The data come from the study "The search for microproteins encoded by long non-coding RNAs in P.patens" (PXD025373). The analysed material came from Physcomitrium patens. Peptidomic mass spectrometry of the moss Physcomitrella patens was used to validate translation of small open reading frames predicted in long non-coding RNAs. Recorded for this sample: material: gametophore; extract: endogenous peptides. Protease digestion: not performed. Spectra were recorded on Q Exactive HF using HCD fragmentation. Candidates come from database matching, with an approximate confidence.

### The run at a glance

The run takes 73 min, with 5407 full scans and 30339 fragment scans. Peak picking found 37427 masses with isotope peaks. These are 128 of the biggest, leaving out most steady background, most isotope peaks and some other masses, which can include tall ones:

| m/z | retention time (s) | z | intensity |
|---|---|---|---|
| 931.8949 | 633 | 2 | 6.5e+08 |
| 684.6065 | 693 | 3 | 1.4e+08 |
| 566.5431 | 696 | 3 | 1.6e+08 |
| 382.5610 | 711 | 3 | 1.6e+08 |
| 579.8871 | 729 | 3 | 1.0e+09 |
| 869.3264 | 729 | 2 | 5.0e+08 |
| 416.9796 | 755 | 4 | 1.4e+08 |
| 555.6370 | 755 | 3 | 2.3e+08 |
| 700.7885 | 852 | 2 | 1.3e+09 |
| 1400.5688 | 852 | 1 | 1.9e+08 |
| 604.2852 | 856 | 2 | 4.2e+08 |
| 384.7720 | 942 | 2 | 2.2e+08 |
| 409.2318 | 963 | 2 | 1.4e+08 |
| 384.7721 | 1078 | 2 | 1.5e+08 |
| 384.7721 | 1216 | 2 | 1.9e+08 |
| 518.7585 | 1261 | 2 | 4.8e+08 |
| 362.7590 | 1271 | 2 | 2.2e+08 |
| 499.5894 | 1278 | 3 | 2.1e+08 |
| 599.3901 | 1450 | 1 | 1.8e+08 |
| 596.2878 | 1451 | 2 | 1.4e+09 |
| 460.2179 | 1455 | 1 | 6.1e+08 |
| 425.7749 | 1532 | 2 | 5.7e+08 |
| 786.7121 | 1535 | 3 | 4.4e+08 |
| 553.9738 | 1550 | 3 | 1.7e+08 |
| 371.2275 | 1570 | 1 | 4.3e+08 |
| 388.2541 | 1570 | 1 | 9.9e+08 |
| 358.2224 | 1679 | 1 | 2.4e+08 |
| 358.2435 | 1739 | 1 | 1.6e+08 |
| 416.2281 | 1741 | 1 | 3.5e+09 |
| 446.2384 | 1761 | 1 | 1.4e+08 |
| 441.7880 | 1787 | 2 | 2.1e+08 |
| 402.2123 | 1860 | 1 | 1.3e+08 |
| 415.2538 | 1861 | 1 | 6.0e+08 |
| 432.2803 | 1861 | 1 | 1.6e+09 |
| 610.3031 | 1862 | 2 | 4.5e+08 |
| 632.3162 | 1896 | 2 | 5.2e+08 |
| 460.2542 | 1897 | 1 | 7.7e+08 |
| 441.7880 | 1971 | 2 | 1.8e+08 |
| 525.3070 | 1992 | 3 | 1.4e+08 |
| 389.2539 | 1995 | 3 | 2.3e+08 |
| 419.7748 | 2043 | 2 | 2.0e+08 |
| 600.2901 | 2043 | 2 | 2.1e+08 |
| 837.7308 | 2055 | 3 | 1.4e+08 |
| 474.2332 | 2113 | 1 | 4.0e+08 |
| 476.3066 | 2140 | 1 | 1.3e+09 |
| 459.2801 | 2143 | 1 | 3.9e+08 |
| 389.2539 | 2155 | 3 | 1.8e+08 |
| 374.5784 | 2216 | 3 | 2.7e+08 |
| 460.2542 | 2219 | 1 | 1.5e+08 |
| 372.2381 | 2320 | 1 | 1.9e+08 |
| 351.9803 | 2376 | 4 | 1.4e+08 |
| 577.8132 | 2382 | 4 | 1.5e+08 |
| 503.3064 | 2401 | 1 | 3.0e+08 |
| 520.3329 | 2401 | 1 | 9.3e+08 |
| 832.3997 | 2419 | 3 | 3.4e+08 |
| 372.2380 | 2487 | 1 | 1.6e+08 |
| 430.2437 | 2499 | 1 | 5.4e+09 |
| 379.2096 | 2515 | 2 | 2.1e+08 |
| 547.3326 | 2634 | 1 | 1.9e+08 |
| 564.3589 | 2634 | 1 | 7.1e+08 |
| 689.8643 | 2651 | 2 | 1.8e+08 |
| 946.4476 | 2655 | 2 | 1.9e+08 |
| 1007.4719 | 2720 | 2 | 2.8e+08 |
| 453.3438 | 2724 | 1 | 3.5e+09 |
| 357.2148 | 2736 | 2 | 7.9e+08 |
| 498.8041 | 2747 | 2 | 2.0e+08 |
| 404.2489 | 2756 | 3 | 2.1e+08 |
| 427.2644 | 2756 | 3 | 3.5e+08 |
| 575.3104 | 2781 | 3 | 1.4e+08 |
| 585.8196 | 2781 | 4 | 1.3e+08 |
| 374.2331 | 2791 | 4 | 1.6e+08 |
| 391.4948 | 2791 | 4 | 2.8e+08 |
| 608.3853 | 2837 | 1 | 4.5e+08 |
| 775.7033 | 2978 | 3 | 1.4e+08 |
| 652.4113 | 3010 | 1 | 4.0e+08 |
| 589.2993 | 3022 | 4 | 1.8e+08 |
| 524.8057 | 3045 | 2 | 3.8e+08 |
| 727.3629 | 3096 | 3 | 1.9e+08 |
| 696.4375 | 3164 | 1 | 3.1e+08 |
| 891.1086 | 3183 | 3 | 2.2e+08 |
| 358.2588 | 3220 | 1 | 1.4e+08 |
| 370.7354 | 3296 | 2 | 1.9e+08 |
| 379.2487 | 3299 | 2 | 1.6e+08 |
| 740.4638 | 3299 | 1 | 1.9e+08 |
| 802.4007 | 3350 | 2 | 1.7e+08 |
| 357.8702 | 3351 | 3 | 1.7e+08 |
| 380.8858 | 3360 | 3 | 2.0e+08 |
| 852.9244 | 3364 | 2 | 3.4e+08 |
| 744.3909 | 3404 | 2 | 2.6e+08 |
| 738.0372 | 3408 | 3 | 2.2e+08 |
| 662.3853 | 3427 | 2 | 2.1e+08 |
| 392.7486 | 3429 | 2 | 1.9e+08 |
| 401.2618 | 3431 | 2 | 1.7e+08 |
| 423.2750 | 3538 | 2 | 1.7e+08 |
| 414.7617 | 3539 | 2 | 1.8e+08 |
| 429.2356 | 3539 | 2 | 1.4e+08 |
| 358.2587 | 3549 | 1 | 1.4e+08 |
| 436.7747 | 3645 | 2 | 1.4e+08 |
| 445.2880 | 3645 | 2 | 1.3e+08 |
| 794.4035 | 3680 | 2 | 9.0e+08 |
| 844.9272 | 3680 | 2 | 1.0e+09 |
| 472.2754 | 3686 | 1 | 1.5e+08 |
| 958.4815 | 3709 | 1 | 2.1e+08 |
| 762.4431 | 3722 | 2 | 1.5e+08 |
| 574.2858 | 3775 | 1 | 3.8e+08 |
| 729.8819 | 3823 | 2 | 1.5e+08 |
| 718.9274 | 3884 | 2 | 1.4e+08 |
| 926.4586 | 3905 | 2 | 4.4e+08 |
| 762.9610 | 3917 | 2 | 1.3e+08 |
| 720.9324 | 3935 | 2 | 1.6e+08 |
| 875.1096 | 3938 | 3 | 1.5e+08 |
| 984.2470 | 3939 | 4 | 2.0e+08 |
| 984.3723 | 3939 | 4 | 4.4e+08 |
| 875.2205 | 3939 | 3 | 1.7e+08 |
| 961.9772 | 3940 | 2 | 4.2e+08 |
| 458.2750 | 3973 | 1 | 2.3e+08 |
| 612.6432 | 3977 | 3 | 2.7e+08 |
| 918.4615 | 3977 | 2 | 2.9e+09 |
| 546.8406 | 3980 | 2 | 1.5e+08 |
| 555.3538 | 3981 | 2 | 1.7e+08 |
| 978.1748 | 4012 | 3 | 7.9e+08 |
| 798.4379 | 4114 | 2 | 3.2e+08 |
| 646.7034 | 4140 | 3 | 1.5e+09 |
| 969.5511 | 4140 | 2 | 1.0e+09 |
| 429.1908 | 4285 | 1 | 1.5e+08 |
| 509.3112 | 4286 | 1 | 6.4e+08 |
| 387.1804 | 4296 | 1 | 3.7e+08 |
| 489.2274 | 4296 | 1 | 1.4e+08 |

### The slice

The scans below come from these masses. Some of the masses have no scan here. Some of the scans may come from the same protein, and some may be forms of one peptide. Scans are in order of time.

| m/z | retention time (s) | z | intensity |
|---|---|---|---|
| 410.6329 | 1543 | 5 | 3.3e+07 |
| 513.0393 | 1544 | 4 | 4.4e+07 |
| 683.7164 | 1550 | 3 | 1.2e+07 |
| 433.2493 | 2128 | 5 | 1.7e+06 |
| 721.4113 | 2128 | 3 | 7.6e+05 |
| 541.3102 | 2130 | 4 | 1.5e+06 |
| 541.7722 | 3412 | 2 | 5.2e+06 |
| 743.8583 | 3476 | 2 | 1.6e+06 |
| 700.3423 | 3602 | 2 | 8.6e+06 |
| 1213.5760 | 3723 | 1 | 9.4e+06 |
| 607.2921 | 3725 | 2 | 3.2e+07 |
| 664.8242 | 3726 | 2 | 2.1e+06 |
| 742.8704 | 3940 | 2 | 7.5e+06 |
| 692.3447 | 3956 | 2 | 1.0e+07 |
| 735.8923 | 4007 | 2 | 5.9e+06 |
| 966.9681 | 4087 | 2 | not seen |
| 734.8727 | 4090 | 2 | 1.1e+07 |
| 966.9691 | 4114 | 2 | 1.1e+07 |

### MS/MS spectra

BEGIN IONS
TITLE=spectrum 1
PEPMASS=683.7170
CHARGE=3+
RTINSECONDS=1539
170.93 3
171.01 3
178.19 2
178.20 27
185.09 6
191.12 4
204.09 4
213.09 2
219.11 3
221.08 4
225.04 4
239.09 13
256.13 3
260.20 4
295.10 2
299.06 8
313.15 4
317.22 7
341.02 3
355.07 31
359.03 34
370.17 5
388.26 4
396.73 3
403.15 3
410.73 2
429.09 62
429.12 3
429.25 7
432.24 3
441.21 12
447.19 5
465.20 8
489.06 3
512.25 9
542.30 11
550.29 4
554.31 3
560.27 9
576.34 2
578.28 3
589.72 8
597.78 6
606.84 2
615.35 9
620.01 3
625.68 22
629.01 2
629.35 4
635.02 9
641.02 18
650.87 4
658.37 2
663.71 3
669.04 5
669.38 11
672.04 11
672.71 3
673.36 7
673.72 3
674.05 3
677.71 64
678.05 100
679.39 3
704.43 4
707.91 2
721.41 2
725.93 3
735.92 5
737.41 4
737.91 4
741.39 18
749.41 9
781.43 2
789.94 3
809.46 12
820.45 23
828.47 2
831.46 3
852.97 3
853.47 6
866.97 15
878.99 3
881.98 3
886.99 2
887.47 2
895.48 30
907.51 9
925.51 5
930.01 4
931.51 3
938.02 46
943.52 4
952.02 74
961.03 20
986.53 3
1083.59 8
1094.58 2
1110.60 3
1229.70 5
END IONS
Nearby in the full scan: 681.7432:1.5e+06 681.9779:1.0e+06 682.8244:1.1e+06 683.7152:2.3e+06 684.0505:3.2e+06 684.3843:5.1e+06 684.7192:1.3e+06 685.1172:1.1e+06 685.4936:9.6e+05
Call: FAGRFGLAPSANRKSTAGLK
Estimated confidence: firm, 99%
Protein: PSI-K (LOC112280125, A0A2K1KU02)
Annotation: p-NH3^3+ = 678.05 | b19^2+ = 952.02 | p-H2O^3+ = 677.71 | b18^2+ = 895.48 | b8 = 820.45 | b17^2+ = 866.97 | y16^2+ = 809.46 | y12^2+ = 615.35 | y18-NH3^2+ = 907.51 | b7 = 749.41 | y3 = 317.22 | b13^2+ = 673.36 | internal-PS = 185.09 | y12 = 1229.70 | internal-PSAN = 370.17 | y15^2+ = 735.92 | b14^2+ isotope = 737.91 | y4 = 388.26 | y7 = 704.43 | y2 = 260.20 | a2 = 191.12 | b14^2+ = 737.41 | y13^2+ = 650.87 | b4 = 432.24 | b16^2+ = 831.46 | b2 = 219.11 | y17-NH3^2+ = 878.99 | internal-APS = 256.13 | y12-NH3^2+ = 606.84 | y6 = 576.34 | b8^2+ = 410.73 | a7 = 721.41

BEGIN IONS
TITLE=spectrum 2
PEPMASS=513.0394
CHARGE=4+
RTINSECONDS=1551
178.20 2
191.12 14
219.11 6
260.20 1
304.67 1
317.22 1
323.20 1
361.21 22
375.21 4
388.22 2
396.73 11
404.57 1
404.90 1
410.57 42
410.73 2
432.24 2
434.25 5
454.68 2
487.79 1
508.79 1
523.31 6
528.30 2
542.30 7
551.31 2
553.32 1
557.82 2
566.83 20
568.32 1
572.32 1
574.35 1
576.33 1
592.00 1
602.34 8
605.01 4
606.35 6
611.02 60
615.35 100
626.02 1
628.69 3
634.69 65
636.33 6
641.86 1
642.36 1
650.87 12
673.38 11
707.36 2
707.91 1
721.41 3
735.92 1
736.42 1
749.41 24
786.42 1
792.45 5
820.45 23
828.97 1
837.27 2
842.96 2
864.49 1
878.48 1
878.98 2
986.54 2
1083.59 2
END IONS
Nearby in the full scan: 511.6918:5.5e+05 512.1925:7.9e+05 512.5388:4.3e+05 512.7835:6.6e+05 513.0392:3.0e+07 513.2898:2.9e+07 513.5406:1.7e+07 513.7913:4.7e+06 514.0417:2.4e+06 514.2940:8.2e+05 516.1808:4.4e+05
The same neutral mass as scan 1, in a different charge state and at about the same time. The peaks in common include scan 1's b8, b8^2+, y2, y3, y6, y12^2+, y13^2+ and y15^2+.
Call: FAGRFGLAPSANRKSTAGLK
Estimated confidence: firm, 99%
Protein: PSI-K (LOC112280125, A0A2K1KU02)
Annotation: y12^2+ = 615.35 | y19^3+ = 634.69 | y18^3+ = 611.02 | y12^3+ = 410.57 | b7 = 749.41 | b8 = 820.45 | y11^2+ = 566.83 | a2 = 191.12 | y13^2+ = 650.87 | b2 = 219.11 | b6 = 636.33 | y12-H2O^2+ = 606.35 | y10^2+ = 523.31 | y13^3+ = 434.25 | a8 = 792.45 | b7^2+ = 375.21 | a7 = 721.41 | b8^2+ = 410.73 | b4 = 432.24 | y11-H2O^2+ = 557.82 | internal-KSTA = 388.22 | y3 = 317.22 | p-NH3^4+ = 508.79 | y13-NH3^2+ = 642.36 | y2 = 260.20 | y6 = 576.33 | y15^2+ isotope = 736.42 | y13-H2O^2+ = 641.86 | y9^2+ = 487.79 | y15^2+ = 735.92

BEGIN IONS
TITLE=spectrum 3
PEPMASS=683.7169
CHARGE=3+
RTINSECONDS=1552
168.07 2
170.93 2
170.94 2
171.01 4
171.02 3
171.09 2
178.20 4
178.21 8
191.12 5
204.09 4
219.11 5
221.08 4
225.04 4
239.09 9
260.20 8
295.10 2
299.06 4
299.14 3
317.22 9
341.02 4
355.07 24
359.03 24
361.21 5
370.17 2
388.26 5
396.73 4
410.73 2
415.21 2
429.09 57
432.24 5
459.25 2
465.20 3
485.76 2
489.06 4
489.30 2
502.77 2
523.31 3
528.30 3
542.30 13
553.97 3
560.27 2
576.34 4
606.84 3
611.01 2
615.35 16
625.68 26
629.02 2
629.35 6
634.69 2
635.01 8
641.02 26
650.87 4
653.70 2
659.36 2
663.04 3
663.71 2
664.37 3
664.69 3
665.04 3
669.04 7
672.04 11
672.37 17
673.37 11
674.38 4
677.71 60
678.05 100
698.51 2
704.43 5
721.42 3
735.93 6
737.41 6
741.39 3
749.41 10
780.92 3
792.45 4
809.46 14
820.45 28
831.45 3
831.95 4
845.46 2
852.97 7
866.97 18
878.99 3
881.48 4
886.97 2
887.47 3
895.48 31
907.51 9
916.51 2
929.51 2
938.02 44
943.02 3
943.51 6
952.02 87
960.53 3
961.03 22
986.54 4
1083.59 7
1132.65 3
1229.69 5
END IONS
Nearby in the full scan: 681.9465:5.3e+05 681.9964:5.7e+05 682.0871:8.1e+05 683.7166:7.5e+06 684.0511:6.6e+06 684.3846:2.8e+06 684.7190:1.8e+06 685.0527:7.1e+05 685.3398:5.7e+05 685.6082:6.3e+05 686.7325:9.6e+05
The same precursor as scan 1 and at about the same time. The peaks in common include scan 1's y4, y6, y7, y12, y12^2+, y13^2+, y15^2+ and y16^2+.
Call: FAGRFGLAPSANRKSTAGLK
Estimated confidence: firm, 99%
Protein: PSI-K (LOC112280125, A0A2K1KU02)
Annotation: p-NH3^3+ = 678.05 | b19^2+ = 952.02 | p-H2O^3+ = 677.71 | b18^2+ = 895.48 | b8 = 820.45 | b17^2+ = 866.97 | y12^2+ = 615.35 | y16^2+ = 809.46 | b13^2+ = 673.37 | b7 = 749.41 | y18-NH3^2+ = 907.51 | y3 = 317.22 | y2 = 260.20 | b19-NH3^2+ = 943.51 | b14^2+ = 737.41 | y15^2+ = 735.93 | y7 = 704.43 | y12 = 1229.69 | a2 = 191.12 | b2 = 219.11 | y4 = 388.26 | b4 = 432.24 | y6 = 576.34 | a8 = 792.45 | y13^2+ = 650.87 | b16^2+ isotope = 831.95 | b19-H2O^2+ = 943.02 | b15^2+ = 780.92 | y12-NH3^2+ = 606.84 | b16^2+ = 831.45 | b18-NH3^2+ isotope = 887.47 | y10^2+ = 523.31 | y11 = 1132.65 | a7 = 721.42 | b4-NH3 = 415.21 | b8^2+ = 410.73 | b18-NH3^2+ = 886.97 | y19^3+ = 634.69 | internal-PSAN = 370.17 | y5 = 489.30 | b9^2+ = 459.25 | y18^3+ = 611.01 | b10^2+ = 502.77

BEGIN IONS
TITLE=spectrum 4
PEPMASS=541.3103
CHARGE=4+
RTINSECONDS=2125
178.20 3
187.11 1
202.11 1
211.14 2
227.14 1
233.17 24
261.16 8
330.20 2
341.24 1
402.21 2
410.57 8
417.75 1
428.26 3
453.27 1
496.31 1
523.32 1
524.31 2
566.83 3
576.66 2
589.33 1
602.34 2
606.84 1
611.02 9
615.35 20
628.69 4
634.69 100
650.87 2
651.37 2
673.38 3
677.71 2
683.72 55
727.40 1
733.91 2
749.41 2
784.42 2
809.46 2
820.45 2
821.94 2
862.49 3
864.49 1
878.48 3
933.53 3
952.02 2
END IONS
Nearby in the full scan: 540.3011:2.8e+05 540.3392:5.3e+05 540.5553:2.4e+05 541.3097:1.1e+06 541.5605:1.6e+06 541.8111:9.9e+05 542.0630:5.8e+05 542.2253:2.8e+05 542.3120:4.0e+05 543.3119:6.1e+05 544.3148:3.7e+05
Compared with scan 1, the neutral mass is about 113.08 Da heavier. Recurring here: that scan's y12^2+, y13^2+ and y16^2+. Shifted by that mass, divided by the ion's charge: that scan's b7 to 862.49 (b8 here), b8 to 933.53 (b9 here), b18^2+ to 952.02 (b19^2+ here).
Call: LFAGRFGLAPSANRKSTAGLK
Estimated confidence: good, 90%
Protein: PSI-K (LOC112280125, A0A2K1KU02)
Annotation: y19^3+ = 634.69 | y20^3+ = 683.72 | a2 = 233.17 | y12^2+ = 615.35 | y18^3+ = 611.02 | b2 = 261.16 | y12^3+ = 410.57 | b9 = 933.53 | b8 = 862.49 | y11^2+ = 566.83 | y13^2+ isotope = 651.37 | y13^2+ = 650.87 | b7 = 749.41 | b19^2+ = 952.02 | y16^2+ = 809.46 | y12-NH3^2+ = 606.84

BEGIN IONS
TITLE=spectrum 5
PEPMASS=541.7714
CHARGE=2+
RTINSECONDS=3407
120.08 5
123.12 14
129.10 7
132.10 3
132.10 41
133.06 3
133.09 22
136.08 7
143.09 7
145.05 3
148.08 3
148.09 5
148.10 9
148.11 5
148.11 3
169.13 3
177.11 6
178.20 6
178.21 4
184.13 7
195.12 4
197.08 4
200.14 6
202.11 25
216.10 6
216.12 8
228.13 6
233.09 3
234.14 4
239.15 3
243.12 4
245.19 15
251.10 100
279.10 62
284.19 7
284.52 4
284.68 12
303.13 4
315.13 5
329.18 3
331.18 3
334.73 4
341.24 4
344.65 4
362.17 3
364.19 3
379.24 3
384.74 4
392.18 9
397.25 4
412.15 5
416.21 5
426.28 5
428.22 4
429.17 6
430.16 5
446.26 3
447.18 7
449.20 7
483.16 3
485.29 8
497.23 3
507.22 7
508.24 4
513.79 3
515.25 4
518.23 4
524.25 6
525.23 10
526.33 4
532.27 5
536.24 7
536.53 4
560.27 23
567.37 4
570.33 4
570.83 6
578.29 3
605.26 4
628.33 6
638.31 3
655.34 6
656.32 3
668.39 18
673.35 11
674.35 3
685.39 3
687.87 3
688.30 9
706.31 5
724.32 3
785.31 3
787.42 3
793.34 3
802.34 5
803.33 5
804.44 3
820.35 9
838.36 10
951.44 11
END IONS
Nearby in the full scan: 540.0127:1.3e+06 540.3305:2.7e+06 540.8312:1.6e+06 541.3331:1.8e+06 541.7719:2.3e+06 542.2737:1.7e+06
Call: DYIGSSTNLI
Estimated confidence: firm, 98%
Protein: PSI-K (LOC112280125, A0A2K1KU02)
Annotation: a2 = 251.10 | b2 = 279.10 | y1 = 132.10 | y2 = 245.19 | y7-H2O = 673.35 | b9 = 951.44 | b8 = 838.36 | b8-H2O = 820.35 | b3 = 392.18 | b5 = 536.24 | Y immonium = 136.08 | b4 = 449.20 | internal-NL = 228.13 | internal-TN = 216.10 | internal-NL-CO = 200.14 | internal-STNL = 416.21 | b7-H2O = 706.31 | b6-H2O = 605.26 | internal-STN = 303.13 | b5-H2O = 518.23 | a5 = 508.24 | internal-TNL = 329.18 | y8 = 804.44 | a3 = 364.19 | b7 = 724.32 | y8-NH3 = 787.42

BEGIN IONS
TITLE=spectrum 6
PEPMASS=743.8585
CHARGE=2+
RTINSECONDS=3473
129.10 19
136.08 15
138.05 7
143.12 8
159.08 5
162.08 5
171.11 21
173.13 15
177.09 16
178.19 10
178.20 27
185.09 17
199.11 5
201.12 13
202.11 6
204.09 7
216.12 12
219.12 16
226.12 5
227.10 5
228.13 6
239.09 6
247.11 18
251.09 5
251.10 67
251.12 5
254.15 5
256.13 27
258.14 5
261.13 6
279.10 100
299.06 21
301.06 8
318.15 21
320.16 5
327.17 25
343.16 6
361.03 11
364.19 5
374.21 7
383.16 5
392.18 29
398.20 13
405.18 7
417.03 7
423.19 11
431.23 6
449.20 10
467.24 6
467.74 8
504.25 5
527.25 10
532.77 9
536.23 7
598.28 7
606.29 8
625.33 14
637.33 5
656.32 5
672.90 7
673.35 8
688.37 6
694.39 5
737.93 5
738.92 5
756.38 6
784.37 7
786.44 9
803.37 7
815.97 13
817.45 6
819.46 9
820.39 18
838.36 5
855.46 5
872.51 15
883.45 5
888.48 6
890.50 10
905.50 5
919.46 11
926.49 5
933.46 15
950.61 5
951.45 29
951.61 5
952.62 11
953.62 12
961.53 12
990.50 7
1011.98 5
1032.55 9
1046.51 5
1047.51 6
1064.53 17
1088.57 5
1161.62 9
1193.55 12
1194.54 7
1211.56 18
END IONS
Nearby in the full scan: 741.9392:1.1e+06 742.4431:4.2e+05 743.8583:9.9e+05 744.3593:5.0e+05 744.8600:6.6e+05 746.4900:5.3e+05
Relative to scan 5, this peptide measures about 404.17 Da heavier. Recurring here: scan 5's b2, b3, b4, b5, b8 and b9.
Call: DYIGSSTNLIM[+15.9949]VAS
Estimated confidence: firm, 99%
Protein: PSI-K (LOC112280125, A0A2K1KU02)
Annotation: b2 = 279.10 | a2 = 251.10 | b9 = 951.45 | b3 = 392.18 | internal-M[+15.9949]VA = 318.15 | b11 = 1211.56 | b10 = 1064.53 | y2 = 177.09 | Y immonium = 136.08 | b11-H2O = 1193.55 | y4 = 423.19 | b4 = 449.20 | y4-H2O = 405.18 | b5 = 536.23 | b11-NH3 = 1194.54 | internal-LIM[+15.9949] = 374.21 | b10-NH3 = 1047.51 | internal-IM[+15.9949]VA = 431.23 | a3 = 364.19 | b10-H2O = 1046.51 | y2-H2O = 159.08 | b8 = 838.36 | y3-H2O = 258.14

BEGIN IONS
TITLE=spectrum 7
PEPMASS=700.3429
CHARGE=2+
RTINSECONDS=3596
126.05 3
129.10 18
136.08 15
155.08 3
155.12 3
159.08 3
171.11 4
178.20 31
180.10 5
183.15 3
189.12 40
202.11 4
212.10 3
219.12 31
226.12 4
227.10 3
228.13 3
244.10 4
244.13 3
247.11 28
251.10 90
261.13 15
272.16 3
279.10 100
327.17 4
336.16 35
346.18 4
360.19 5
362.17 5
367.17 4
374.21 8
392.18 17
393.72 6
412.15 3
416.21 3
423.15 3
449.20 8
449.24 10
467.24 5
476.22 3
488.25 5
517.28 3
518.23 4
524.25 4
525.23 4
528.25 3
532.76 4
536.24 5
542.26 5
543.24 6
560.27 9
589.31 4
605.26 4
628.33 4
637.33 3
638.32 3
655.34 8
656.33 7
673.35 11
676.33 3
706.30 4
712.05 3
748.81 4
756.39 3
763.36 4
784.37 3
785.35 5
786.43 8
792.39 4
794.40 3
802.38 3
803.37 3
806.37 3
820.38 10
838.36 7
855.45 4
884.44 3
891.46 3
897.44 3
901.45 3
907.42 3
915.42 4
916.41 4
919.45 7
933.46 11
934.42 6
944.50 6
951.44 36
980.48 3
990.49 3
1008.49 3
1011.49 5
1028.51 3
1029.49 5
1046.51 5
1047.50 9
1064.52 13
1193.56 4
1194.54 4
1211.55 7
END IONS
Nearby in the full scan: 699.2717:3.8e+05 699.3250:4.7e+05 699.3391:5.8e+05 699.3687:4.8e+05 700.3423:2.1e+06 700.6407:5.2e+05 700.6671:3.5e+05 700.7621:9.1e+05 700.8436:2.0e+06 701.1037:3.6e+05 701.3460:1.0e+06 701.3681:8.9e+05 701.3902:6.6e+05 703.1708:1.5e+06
Compared with scan 6, the neutral mass is about 87.03 Da lighter. The peaks in common include scan 6's b2, b3, b4, b5, b8, b9, b10 and b11. Shifted by that mass: scan 6's y4 to 336.16 (y3 here).
Call: DYIGSSTNLIM[+15.9949]VA
Estimated confidence: firm, 99%
Protein: PSI-K (LOC112280125, A0A2K1KU02)
Annotation: b2 = 279.10 | a2 = 251.10 | y2 = 189.12 | b9 = 951.44 | y3 = 336.16 | internal-M[+15.9949]V-CO = 219.12 | internal-M[+15.9949]V = 247.11 | b3 = 392.18 | internal-IM[+15.9949] = 261.13 | Y immonium = 136.08 | b10 = 1064.52 | y4 = 449.24 | b10-NH3 = 1047.50 | b4 = 449.20 | internal-LIM[+15.9949] = 374.21 | b8 = 838.36 | b11 = 1211.55 | b9-NH3 = 934.42 | b10-H2O = 1046.51 | b5 = 536.24 | internal-NLIM[+15.9949] = 488.25 | internal-IM[+15.9949]V = 360.19 | b7-H2O = 706.30 | b11-H2O = 1193.56 | b5-H2O = 518.23 | y2-H2O = 171.11 | b6-H2O = 605.26 | b11-NH3 = 1194.54 | internal-STNL = 416.21 | y3-CH4SO = 272.16 | y10-H2O = 990.49 | y10 = 1008.49 | internal-NL = 228.13

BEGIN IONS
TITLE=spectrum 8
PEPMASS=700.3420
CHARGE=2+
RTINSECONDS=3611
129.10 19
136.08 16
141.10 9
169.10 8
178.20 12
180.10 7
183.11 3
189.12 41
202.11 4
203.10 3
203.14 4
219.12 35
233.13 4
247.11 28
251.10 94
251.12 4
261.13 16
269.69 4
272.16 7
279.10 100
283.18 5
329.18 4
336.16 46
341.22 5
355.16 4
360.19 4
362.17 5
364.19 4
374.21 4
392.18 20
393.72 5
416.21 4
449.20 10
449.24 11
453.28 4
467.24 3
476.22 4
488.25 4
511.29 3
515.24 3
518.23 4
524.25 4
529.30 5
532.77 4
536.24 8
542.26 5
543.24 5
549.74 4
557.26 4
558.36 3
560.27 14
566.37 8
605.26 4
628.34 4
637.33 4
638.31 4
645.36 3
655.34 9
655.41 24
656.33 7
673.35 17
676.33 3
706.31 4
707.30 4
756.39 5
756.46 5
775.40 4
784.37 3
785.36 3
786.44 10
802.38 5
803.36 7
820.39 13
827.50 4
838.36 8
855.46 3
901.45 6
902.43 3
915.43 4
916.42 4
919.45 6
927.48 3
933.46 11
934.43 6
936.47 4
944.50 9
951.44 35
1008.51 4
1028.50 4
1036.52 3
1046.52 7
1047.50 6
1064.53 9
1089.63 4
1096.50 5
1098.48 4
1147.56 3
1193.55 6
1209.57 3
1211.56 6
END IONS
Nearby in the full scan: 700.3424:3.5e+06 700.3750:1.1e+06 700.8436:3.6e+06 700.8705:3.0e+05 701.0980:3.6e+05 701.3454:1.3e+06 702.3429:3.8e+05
Same precursor as scan 7 and at about the same time. Recurring here: that scan's b8, b9, b10, b11, y2, y3, y4 and y10.
Call: DYIGSSTNLIM[+15.9949]VA
Estimated confidence: firm, 99%
Protein: PSI-K (LOC112280125, A0A2K1KU02)
Annotation: b2 = 279.10 | a2 = 251.10 | y3 = 336.16 | y2 = 189.12 | internal-M[+15.9949]V-CO = 219.12 | b9 = 951.44 | internal-M[+15.9949]V = 247.11 | b3 = 392.18 | Y immonium = 136.08 | internal-IM[+15.9949] = 261.13 | y4 = 449.24 | b4 = 449.20 | b10 = 1064.53 | y10-CH4SO = 944.50 | b8 = 838.36 | b5 = 536.24 | y3-CH4SO = 272.16 | b10-H2O = 1046.52 | b11-H2O = 1193.55 | b10-NH3 = 1047.50 | b11 = 1211.56 | internal-NLI = 341.22 | b6-H2O = 605.26 | internal-LIM[+15.9949] = 374.21 | internal-STNL = 416.21 | internal-NLIM[+15.9949] = 488.25 | internal-IM[+15.9949]V = 360.19 | y10 = 1008.51 | b7-H2O = 706.31 | internal-TNL = 329.18 | b5-H2O = 518.23 | a3 = 364.19 | a10 = 1036.52 | b11-CH4SO = 1147.56

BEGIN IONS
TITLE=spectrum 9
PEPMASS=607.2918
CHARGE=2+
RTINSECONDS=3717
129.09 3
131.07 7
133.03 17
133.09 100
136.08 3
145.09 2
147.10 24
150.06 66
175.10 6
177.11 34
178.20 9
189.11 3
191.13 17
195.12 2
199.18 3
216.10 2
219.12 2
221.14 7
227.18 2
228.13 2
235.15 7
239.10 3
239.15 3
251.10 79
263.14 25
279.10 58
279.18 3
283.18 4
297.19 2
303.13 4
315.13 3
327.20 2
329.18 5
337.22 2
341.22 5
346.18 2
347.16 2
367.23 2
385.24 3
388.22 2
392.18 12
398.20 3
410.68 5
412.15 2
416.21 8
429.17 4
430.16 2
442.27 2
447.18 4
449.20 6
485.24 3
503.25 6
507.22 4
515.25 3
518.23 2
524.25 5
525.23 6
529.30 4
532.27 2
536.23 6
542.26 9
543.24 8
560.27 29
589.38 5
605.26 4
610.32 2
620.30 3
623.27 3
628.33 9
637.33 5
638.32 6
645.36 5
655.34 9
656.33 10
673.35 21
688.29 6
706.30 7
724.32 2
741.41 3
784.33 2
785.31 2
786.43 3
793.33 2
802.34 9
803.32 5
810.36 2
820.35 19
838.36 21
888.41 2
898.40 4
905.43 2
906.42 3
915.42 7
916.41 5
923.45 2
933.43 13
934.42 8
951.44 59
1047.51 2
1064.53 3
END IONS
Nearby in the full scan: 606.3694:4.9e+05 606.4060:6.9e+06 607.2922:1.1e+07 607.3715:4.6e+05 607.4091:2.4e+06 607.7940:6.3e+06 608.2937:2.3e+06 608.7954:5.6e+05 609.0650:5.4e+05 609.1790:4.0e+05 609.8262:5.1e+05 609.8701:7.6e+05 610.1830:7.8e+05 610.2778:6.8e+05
Against scan 5, this peptide measures about 131.04 Da heavier. The peaks in common include that scan's b2, b3, b4, b5, b7, b8 and b9. Moved by the same mass: that scan's y1 to 263.14 (y2 here).
Call: DYIGSSTNLIM
Estimated confidence: firm, 99%
Protein: PSI-K (LOC112280125, A0A2K1KU02)
Annotation: a2 = 251.10 | y1 = 150.06 | b9 = 951.44 | b2 = 279.10 | y2 = 263.14 | b8 = 838.36 | b8-H2O = 820.35 | b9-H2O = 933.43 | b3 = 392.18 | b9-NH3 = 934.42 | internal-STNL = 416.21 | b7-H2O = 706.30 | b4 = 449.20 | b5 = 536.23 | internal-NLI = 341.22 | internal-TNL = 329.18 | b6-H2O = 605.26 | internal-STN = 303.13 | Y immonium = 136.08 | b6 = 623.27 | internal-LI-CO = 199.18 | b10 = 1064.53 | a8 = 810.36 | a9 = 923.45 | internal-TN = 216.10 | internal-NL = 228.13 | b10-NH3 = 1047.51 | internal-LI = 227.18 | b7 = 724.32 | b5-H2O = 518.23 | internal-TNLI = 442.27

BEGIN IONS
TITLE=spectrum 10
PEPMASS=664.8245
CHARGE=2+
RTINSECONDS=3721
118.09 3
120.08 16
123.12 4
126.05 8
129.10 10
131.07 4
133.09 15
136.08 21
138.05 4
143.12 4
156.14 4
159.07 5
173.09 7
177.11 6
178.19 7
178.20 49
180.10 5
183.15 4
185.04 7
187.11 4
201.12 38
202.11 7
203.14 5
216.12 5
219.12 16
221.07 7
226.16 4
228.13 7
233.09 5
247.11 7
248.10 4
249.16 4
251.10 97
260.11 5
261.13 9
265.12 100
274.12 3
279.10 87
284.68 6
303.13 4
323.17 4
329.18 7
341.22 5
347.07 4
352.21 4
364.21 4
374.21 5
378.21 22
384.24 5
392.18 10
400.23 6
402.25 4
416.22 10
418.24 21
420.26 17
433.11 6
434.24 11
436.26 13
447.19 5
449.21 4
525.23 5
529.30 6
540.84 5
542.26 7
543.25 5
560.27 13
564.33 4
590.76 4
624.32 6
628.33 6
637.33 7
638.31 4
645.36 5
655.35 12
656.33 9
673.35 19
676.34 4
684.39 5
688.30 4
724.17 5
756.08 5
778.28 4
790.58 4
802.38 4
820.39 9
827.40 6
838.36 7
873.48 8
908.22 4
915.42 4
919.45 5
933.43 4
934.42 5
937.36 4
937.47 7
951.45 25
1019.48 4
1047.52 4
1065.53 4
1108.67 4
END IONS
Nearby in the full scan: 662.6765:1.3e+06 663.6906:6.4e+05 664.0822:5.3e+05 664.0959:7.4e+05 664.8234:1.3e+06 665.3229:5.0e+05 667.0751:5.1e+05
Relative to scan 8, the neutral mass is about 71.04 Da lighter. The peaks in common include that scan's b2, b3, b4, b8 and b9. Moved by the same mass: scan 8's y2 to 118.09 (y1 here), y3 to 265.12 (y2 here), y4 to 378.21 (y3 here), y10 to 937.47 (y9 here).
Call: DYIGSSTNLIM[+15.9949]V
Estimated confidence: good, 95%
Protein: PSI-K (LOC112280125, A0A2K1KU02)
Annotation: y2 = 265.12 | a2 = 251.10 | b2 = 279.10 | y2-CH4SO = 201.12 | b9 = 951.45 | y3 = 378.21 | Y immonium = 136.08 | b3 = 392.18 | y9-CH4SO = 873.48 | b8 = 838.36 | internal-TNL = 329.18 | y2-H2O = 247.11 | y9 = 937.47 | internal-LIM[+15.9949] = 374.21 | b9-NH3 = 934.42 | internal-NLI = 341.22 | y9-H2O = 919.45 | b9-H2O = 933.43 | internal-STN = 303.13 | b4 = 449.21 | y1 = 118.09

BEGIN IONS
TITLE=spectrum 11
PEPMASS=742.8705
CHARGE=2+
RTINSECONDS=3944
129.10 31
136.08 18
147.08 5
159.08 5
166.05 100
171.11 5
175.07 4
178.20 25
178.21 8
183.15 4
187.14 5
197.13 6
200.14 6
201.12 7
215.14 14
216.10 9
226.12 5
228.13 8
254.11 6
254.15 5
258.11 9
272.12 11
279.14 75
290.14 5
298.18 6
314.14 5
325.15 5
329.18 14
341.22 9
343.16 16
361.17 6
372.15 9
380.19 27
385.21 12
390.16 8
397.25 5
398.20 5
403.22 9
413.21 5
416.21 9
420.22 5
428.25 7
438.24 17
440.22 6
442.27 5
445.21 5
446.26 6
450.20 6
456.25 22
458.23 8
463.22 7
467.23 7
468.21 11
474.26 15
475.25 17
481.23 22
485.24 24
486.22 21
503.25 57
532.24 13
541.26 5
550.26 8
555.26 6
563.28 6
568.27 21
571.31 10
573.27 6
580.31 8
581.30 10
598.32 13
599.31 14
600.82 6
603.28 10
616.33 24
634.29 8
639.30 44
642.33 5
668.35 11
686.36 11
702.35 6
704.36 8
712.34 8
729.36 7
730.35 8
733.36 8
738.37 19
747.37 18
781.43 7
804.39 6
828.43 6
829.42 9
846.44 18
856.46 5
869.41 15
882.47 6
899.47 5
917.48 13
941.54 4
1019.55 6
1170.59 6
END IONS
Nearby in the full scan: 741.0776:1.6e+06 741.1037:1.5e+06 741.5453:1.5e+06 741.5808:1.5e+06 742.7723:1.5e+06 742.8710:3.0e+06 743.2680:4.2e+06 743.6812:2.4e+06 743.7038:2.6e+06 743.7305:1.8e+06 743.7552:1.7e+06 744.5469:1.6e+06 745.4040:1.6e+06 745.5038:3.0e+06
Call: SSTNLIMVASTTLM[+15.9949]
Estimated confidence: firm, 99%
Protein: PSI-K (LOC112280125, A0A2K1KU02)
Annotation: y1 = 166.05 | y2 = 279.14 | b5 = 503.25 | y6 = 639.30 | y3 = 380.19 | b6 = 616.33 | b5-H2O = 485.24 | y4 = 481.23 | b5-NH3 = 486.22 | y5 = 568.27 | y7 = 738.37 | b7 = 747.37 | b8 = 846.44 | a5 = 475.25 | y8 = 869.41 | y2-CH4SO = 215.14 | b6-NH3 = 599.31 | internal-TNL = 329.18 | b6-H2O = 598.32 | b9 = 917.48 | internal-STT-H2O = 272.12 | b8-NH3 = 829.42 | b3-H2O = 258.11 | internal-TN = 216.10 | internal-NLI = 341.22 | b4-H2O = 372.15 | internal-STTL = 403.22 | internal-STNL = 416.21 | internal-NL = 228.13 | b4 = 390.16 | b7-NH3 = 730.35 | y5-H2O = 550.26 | b7-H2O = 729.36 | y4-H2O = 463.22 | b8-H2O = 828.43 | internal-ASTT = 361.17 | internal-NL-CO = 200.14 | b9-H2O = 899.47 | internal-AS = 159.08 | a2 = 147.08 | internal-TNLI = 442.27 | internal-VA = 171.11 | internal-STT = 290.14 | b2 = 175.07

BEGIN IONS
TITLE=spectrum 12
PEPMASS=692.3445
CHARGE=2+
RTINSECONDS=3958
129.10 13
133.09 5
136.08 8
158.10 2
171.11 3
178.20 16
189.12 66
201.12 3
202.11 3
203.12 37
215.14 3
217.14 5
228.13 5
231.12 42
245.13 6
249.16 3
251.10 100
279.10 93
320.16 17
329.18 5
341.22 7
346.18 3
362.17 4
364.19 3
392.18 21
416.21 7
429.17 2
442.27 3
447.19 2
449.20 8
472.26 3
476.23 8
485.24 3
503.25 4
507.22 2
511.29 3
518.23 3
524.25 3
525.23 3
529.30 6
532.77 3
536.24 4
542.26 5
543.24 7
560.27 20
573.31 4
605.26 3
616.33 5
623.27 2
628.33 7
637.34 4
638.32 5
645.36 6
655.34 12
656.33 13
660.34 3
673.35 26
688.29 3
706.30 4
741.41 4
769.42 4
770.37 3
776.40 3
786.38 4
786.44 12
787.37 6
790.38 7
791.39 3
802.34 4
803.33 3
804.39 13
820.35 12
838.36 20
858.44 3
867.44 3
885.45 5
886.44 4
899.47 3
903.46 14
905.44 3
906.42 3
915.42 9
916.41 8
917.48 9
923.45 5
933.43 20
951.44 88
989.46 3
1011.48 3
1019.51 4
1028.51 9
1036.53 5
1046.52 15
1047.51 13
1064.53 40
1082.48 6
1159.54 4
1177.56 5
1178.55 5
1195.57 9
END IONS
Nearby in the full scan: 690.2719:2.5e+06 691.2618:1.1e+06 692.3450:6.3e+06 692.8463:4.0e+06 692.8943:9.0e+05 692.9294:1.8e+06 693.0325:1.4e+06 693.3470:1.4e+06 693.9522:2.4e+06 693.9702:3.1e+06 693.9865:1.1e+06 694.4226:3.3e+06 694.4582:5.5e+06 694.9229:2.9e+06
Against scan 8, the neutral mass is about 15.99 Da lighter. The peaks in common include that scan's b2, b3, b4, b5, b8, b9, b10 and y2. Shifted by that mass: that scan's b11 to 1195.57, y3 to 320.16.
Call: DYIGSSTNLIMVA
Estimated confidence: firm, 99%
Protein: PSI-K (LOC112280125, A0A2K1KU02)
Annotation: a2 = 251.10 | b2 = 279.10 | b9 = 951.44 | y2 = 189.12 | internal-MV = 231.12 | b10 = 1064.53 | internal-MV-CO = 203.12 | b3 = 392.18 | b8 = 838.36 | b9-H2O = 933.43 | y3 = 320.16 | b10-H2O = 1046.52 | b10-NH3 = 1047.51 | b8-H2O = 820.35 | y9-H2O = 917.48 | b11 = 1195.57 | Y immonium = 136.08 | b4 = 449.20 | internal-STNL = 416.21 | internal-NLI = 341.22 | internal-IM = 245.13 | b11-H2O = 1177.56 | b11-NH3 = 1178.55 | internal-NL = 228.13 | a10 = 1036.53 | internal-TNL = 329.18 | internal-IM-CO = 217.14 | a9 = 923.45 | b7-H2O = 706.30 | b5 = 536.24 | b6-H2O = 605.26 | internal-TNLI = 442.27 | b5-H2O = 518.23 | internal-NLIM = 472.26 | y2-H2O = 171.11 | a3 = 364.19 | b6 = 623.27

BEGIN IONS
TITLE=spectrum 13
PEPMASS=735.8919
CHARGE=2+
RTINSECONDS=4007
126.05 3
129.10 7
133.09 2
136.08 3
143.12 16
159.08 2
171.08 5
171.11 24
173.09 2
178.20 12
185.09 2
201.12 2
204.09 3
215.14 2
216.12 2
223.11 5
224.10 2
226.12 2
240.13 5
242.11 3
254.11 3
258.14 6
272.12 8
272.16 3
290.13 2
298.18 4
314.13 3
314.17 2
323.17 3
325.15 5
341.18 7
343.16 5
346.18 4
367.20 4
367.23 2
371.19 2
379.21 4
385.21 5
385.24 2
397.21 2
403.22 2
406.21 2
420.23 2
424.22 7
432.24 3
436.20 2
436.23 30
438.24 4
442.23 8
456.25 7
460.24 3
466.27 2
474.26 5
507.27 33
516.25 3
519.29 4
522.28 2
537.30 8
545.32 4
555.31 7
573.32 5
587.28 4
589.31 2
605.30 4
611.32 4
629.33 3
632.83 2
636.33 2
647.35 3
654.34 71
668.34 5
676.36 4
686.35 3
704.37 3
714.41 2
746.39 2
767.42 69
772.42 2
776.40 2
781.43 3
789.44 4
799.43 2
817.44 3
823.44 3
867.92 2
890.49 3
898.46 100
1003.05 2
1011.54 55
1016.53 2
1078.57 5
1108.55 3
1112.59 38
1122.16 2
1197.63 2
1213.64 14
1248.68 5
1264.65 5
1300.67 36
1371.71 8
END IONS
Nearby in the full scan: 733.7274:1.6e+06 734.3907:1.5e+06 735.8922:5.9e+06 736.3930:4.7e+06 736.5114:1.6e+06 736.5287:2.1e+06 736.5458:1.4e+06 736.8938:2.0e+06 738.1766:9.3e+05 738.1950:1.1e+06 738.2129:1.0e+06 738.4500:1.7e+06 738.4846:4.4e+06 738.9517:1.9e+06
Call: VASTTLMLFAGRFG
Estimated confidence: firm, 99%
Protein: PSI-K (LOC112280125, A0A2K1KU02)
Annotation: y8 = 898.46 | y6 = 654.34 | y7 = 767.42 | y9 = 1011.54 | y10 = 1112.59 | y12 = 1300.67 | y5 = 507.27 | y4 = 436.23 | b2 = 171.11 | a2 = 143.12 | y11 = 1213.64 | y13 = 1371.71 | b5-H2O = 442.23 | internal-STT-H2O = 272.12 | b6-H2O = 555.31 | b4-H2O = 341.18 | b3 = 258.14 | b3-H2O = 240.13 | b12 = 1248.68 | b6 = 573.32 | y2 = 223.11 | y3 = 379.21 | internal-TLM = 346.18 | b7 = 704.37 | y13^2+ = 686.35 | b5 = 460.24 | internal-FAGR = 432.24 | b8 = 817.44 | internal-STT = 290.13 | internal-TL = 215.14 | internal-AS = 159.08 | internal-STTL = 403.22 | b8-H2O = 799.43

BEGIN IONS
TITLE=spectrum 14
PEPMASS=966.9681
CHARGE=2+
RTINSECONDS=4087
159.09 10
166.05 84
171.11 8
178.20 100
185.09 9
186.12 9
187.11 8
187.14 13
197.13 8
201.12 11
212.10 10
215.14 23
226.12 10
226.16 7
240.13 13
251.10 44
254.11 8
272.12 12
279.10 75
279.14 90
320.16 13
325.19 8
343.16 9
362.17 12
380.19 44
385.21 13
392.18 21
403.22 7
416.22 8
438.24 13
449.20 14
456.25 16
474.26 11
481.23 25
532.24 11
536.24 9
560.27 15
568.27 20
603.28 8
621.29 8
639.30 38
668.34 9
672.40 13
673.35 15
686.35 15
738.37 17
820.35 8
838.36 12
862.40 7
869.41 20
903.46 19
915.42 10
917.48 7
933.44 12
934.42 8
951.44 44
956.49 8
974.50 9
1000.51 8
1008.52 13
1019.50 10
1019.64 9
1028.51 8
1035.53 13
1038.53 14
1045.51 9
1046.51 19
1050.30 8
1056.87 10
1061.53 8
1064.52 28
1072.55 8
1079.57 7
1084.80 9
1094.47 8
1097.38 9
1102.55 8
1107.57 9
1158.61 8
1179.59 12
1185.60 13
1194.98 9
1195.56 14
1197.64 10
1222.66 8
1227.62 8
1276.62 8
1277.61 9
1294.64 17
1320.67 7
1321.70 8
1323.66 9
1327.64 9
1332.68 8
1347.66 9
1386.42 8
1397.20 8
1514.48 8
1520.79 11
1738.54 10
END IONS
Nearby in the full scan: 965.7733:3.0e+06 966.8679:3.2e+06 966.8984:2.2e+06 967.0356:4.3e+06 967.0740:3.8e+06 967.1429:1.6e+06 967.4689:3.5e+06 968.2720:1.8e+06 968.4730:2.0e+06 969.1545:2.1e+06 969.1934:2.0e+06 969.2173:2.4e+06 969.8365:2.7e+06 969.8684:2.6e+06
Relative to scan 6, the neutral mass is about 446.22 Da heavier. Shared peaks include that scan's b2, b3, b4, b5, b8, b9 and b10. Moved by the same mass: scan 6's y4 to 869.41 (y8 here).
Call: DYIGSSTNLIMVASTTLM[+15.9949]
Estimated confidence: firm, 99%
Protein: PSI-K (LOC112280125, A0A2K1KU02)
Annotation: y2 = 279.14 | y1 = 166.05 | b2 = 279.10 | a2 = 251.10 | y3 = 380.19 | b9 = 951.44 | y6 = 639.30 | b10 = 1064.52 | y4 = 481.23 | y2-CH4SO = 215.14 | b3 = 392.18 | y8 = 869.41 | y5 = 568.27 | b10-H2O = 1046.51 | y7 = 738.37 | b12 = 1294.64 | b11 = 1195.56 | b4 = 449.20 | b9-H2O = 933.44 | y3-H2O = 362.17 | b8 = 838.36 | b12-NH3 = 1277.61 | b13-H2O = 1347.66 | b5 = 536.24 | internal-IG = 171.11 | internal-STNL = 416.22 | b8-H2O = 820.35 | b12-H2O = 1276.62 | b9-NH3 = 934.42 | y6-H2O = 621.29 | internal-STTL = 403.22

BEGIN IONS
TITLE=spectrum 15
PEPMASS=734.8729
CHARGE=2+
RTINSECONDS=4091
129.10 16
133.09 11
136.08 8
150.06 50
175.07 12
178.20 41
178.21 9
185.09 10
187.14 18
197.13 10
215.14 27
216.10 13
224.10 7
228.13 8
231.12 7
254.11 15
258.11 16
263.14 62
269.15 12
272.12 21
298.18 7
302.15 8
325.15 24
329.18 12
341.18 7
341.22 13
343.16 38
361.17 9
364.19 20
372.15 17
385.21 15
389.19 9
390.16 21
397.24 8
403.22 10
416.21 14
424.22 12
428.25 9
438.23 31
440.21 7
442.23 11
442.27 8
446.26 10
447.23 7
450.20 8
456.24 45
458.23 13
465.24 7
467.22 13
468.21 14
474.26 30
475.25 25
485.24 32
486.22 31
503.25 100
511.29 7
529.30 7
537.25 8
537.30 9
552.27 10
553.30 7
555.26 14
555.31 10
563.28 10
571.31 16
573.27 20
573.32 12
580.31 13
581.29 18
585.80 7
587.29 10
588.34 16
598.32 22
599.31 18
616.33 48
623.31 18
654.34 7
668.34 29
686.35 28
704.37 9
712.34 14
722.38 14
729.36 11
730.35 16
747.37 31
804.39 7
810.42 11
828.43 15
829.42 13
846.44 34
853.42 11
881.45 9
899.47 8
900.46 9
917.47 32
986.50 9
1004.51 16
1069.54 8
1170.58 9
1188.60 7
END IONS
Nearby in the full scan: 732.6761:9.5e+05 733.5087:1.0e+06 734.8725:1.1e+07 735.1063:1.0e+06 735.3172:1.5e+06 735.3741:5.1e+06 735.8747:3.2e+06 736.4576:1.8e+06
Against scan 11, the neutral mass is about 16.00 Da lighter. The peaks in common include that scan's b2, b4, b5, b6, b7, b8 and b9. Moved by the same mass: that scan's y1 to 150.06, y2 to 263.14, y3 to 364.19, y4 to 465.24, y5 to 552.27.
Call: SSTNLIMVASTTLM
Estimated confidence: firm, 99%
Protein: PSI-K (LOC112280125, A0A2K1KU02)
Annotation: b5 = 503.25 | y2 = 263.14 | y1 = 150.06 | b6 = 616.33 | b8 = 846.44 | b9 = 917.47 | b5-H2O = 485.24 | b5-NH3 = 486.22 | b7 = 747.37 | internal-TL = 215.14 | a5 = 475.25 | b6-H2O = 598.32 | b4 = 390.16 | y3 = 364.19 | internal-TL-CO = 187.14 | y6 = 623.31 | b6-NH3 = 599.31 | b4-H2O = 372.15 | b3-H2O = 258.11 | b7-NH3 = 730.35 | a6 = 588.34 | b10 = 1004.51 | b8-H2O = 828.43 | y7 = 722.38 | internal-STNL = 416.21 | b8-NH3 = 829.42 | internal-TN = 216.10 | internal-NLI = 341.22 | b2 = 175.07 | internal-TNL = 329.18 | y8 = 853.42 | b7-H2O = 729.36 | y5 = 552.27 | internal-TL-H2O = 197.13 | internal-STTL = 403.22 | internal-ASTT = 361.17 | y7-H2O = 704.37 | internal-MVAS = 389.19 | b10-H2O = 986.50 | b9-H2O = 899.47 | internal-TNLI = 442.27 | internal-NL = 228.13 | internal-MVA = 302.15 | b12-H2O = 1188.60 | y4-H2O = 447.23 | y4 = 465.24 | internal-MV = 231.12

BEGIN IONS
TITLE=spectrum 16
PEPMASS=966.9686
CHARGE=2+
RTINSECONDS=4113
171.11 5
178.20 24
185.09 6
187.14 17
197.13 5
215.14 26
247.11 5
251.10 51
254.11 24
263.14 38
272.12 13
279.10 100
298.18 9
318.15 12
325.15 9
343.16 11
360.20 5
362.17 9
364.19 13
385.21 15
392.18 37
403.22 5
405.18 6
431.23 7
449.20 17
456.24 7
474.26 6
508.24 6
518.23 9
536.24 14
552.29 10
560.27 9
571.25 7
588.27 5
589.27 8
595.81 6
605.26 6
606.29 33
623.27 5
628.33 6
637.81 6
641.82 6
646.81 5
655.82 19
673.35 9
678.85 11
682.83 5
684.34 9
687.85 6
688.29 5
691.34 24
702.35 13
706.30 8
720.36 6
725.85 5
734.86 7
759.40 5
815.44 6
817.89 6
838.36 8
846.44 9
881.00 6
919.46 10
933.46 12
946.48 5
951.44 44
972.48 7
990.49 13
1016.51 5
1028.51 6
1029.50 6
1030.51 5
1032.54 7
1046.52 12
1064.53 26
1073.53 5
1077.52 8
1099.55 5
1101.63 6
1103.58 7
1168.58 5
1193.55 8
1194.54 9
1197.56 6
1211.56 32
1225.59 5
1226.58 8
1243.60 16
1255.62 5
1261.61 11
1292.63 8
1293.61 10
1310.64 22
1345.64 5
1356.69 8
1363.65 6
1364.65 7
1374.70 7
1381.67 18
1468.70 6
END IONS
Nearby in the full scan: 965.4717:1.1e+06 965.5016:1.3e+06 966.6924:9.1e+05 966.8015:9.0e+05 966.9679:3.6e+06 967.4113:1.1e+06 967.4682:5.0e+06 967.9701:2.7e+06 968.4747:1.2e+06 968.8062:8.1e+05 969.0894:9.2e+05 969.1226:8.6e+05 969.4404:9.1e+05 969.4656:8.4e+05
Same precursor as scan 14 and at about the same time. A modification may sit on another residue here, which would move the fragments between the two sites. The peaks in common include scan 14's b2, b3, b4, b5, b8, b9 and b10.
Call: DYIGSSTNLIM[+15.9949]VASTTLM
Estimated confidence: firm, 99%
Protein: PSI-K (LOC112280125, A0A2K1KU02)
Annotation: b2 = 279.10 | a2 = 251.10 | b9 = 951.44 | y2 = 263.14 | b3 = 392.18 | b11 = 1211.56 | internal-TL = 215.14 | b10 = 1064.53 | b12 = 1310.64 | b13 = 1381.67 | b4 = 449.20 | internal-TL-CO = 187.14 | b5 = 536.24 | y3 = 364.19 | b10-H2O = 1046.52 | internal-M[+15.9949]VA = 318.15 | b12-NH3 = 1293.61 | b5-H2O = 518.23 | b11-NH3 = 1194.54 | b8 = 838.36 | b7-H2O = 706.30 | b11-H2O = 1193.55 | b12-H2O = 1292.63 | internal-IM[+15.9949]VA = 431.23 | b13-NH3 = 1364.65 | b13-H2O = 1363.65 | internal-M[+15.9949]VAS = 405.18 | b6-H2O = 605.26 | b14 = 1468.70 | a5 = 508.24 | internal-IG = 171.11 | internal-STTL = 403.22 | internal-TL-H2O = 197.13 | internal-M[+15.9949]V = 247.11 | internal-IM[+15.9949]V = 360.20 | b6 = 623.27

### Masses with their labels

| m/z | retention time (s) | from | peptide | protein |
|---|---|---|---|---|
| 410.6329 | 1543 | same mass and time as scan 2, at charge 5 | FAGRFGLAPSANRKSTAGLK | PSI-K (A0A2K1KU02) |
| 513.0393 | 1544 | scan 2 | FAGRFGLAPSANRKSTAGLK | PSI-K (A0A2K1KU02) |
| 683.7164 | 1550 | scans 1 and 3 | FAGRFGLAPSANRKSTAGLK | PSI-K (A0A2K1KU02) |
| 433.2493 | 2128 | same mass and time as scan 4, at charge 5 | LFAGRFGLAPSANRKSTAGLK | PSI-K (A0A2K1KU02) |
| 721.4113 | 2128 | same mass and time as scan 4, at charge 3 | LFAGRFGLAPSANRKSTAGLK | PSI-K (A0A2K1KU02) |
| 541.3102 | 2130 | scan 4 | LFAGRFGLAPSANRKSTAGLK | PSI-K (A0A2K1KU02) |
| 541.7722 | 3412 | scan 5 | DYIGSSTNLI | PSI-K (A0A2K1KU02) |
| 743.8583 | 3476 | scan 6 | DYIGSSTNLIM[+15.9949]VAS | PSI-K (A0A2K1KU02) |
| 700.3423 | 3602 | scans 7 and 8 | DYIGSSTNLIM[+15.9949]VA | PSI-K (A0A2K1KU02) |
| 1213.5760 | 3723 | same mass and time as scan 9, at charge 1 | DYIGSSTNLIM | PSI-K (A0A2K1KU02) |
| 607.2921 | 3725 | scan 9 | DYIGSSTNLIM | PSI-K (A0A2K1KU02) |
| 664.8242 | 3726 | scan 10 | DYIGSSTNLIM[+15.9949]V | PSI-K (A0A2K1KU02) |
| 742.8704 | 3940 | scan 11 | SSTNLIMVASTTLM[+15.9949] | PSI-K (A0A2K1KU02) |
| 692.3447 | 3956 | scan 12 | DYIGSSTNLIMVA | PSI-K (A0A2K1KU02) |
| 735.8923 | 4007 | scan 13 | VASTTLMLFAGRFG | PSI-K (A0A2K1KU02) |
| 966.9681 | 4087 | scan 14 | DYIGSSTNLIMVASTTLM[+15.9949] | PSI-K (A0A2K1KU02) |
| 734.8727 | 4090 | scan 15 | SSTNLIMVASTTLM | PSI-K (A0A2K1KU02) |
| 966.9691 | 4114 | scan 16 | DYIGSSTNLIM[+15.9949]VASTTLM | PSI-K (A0A2K1KU02) |

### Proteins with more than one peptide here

- Scans 1, 2, 3, 4, 5, 6, 7, 8, 9, 10, 11, 12, 13, 14, 15 and 16: 10 peptides of PSI-K (LOC112280125, A0A2K1KU02). These scans cover residues 49-87 of its 132 residues.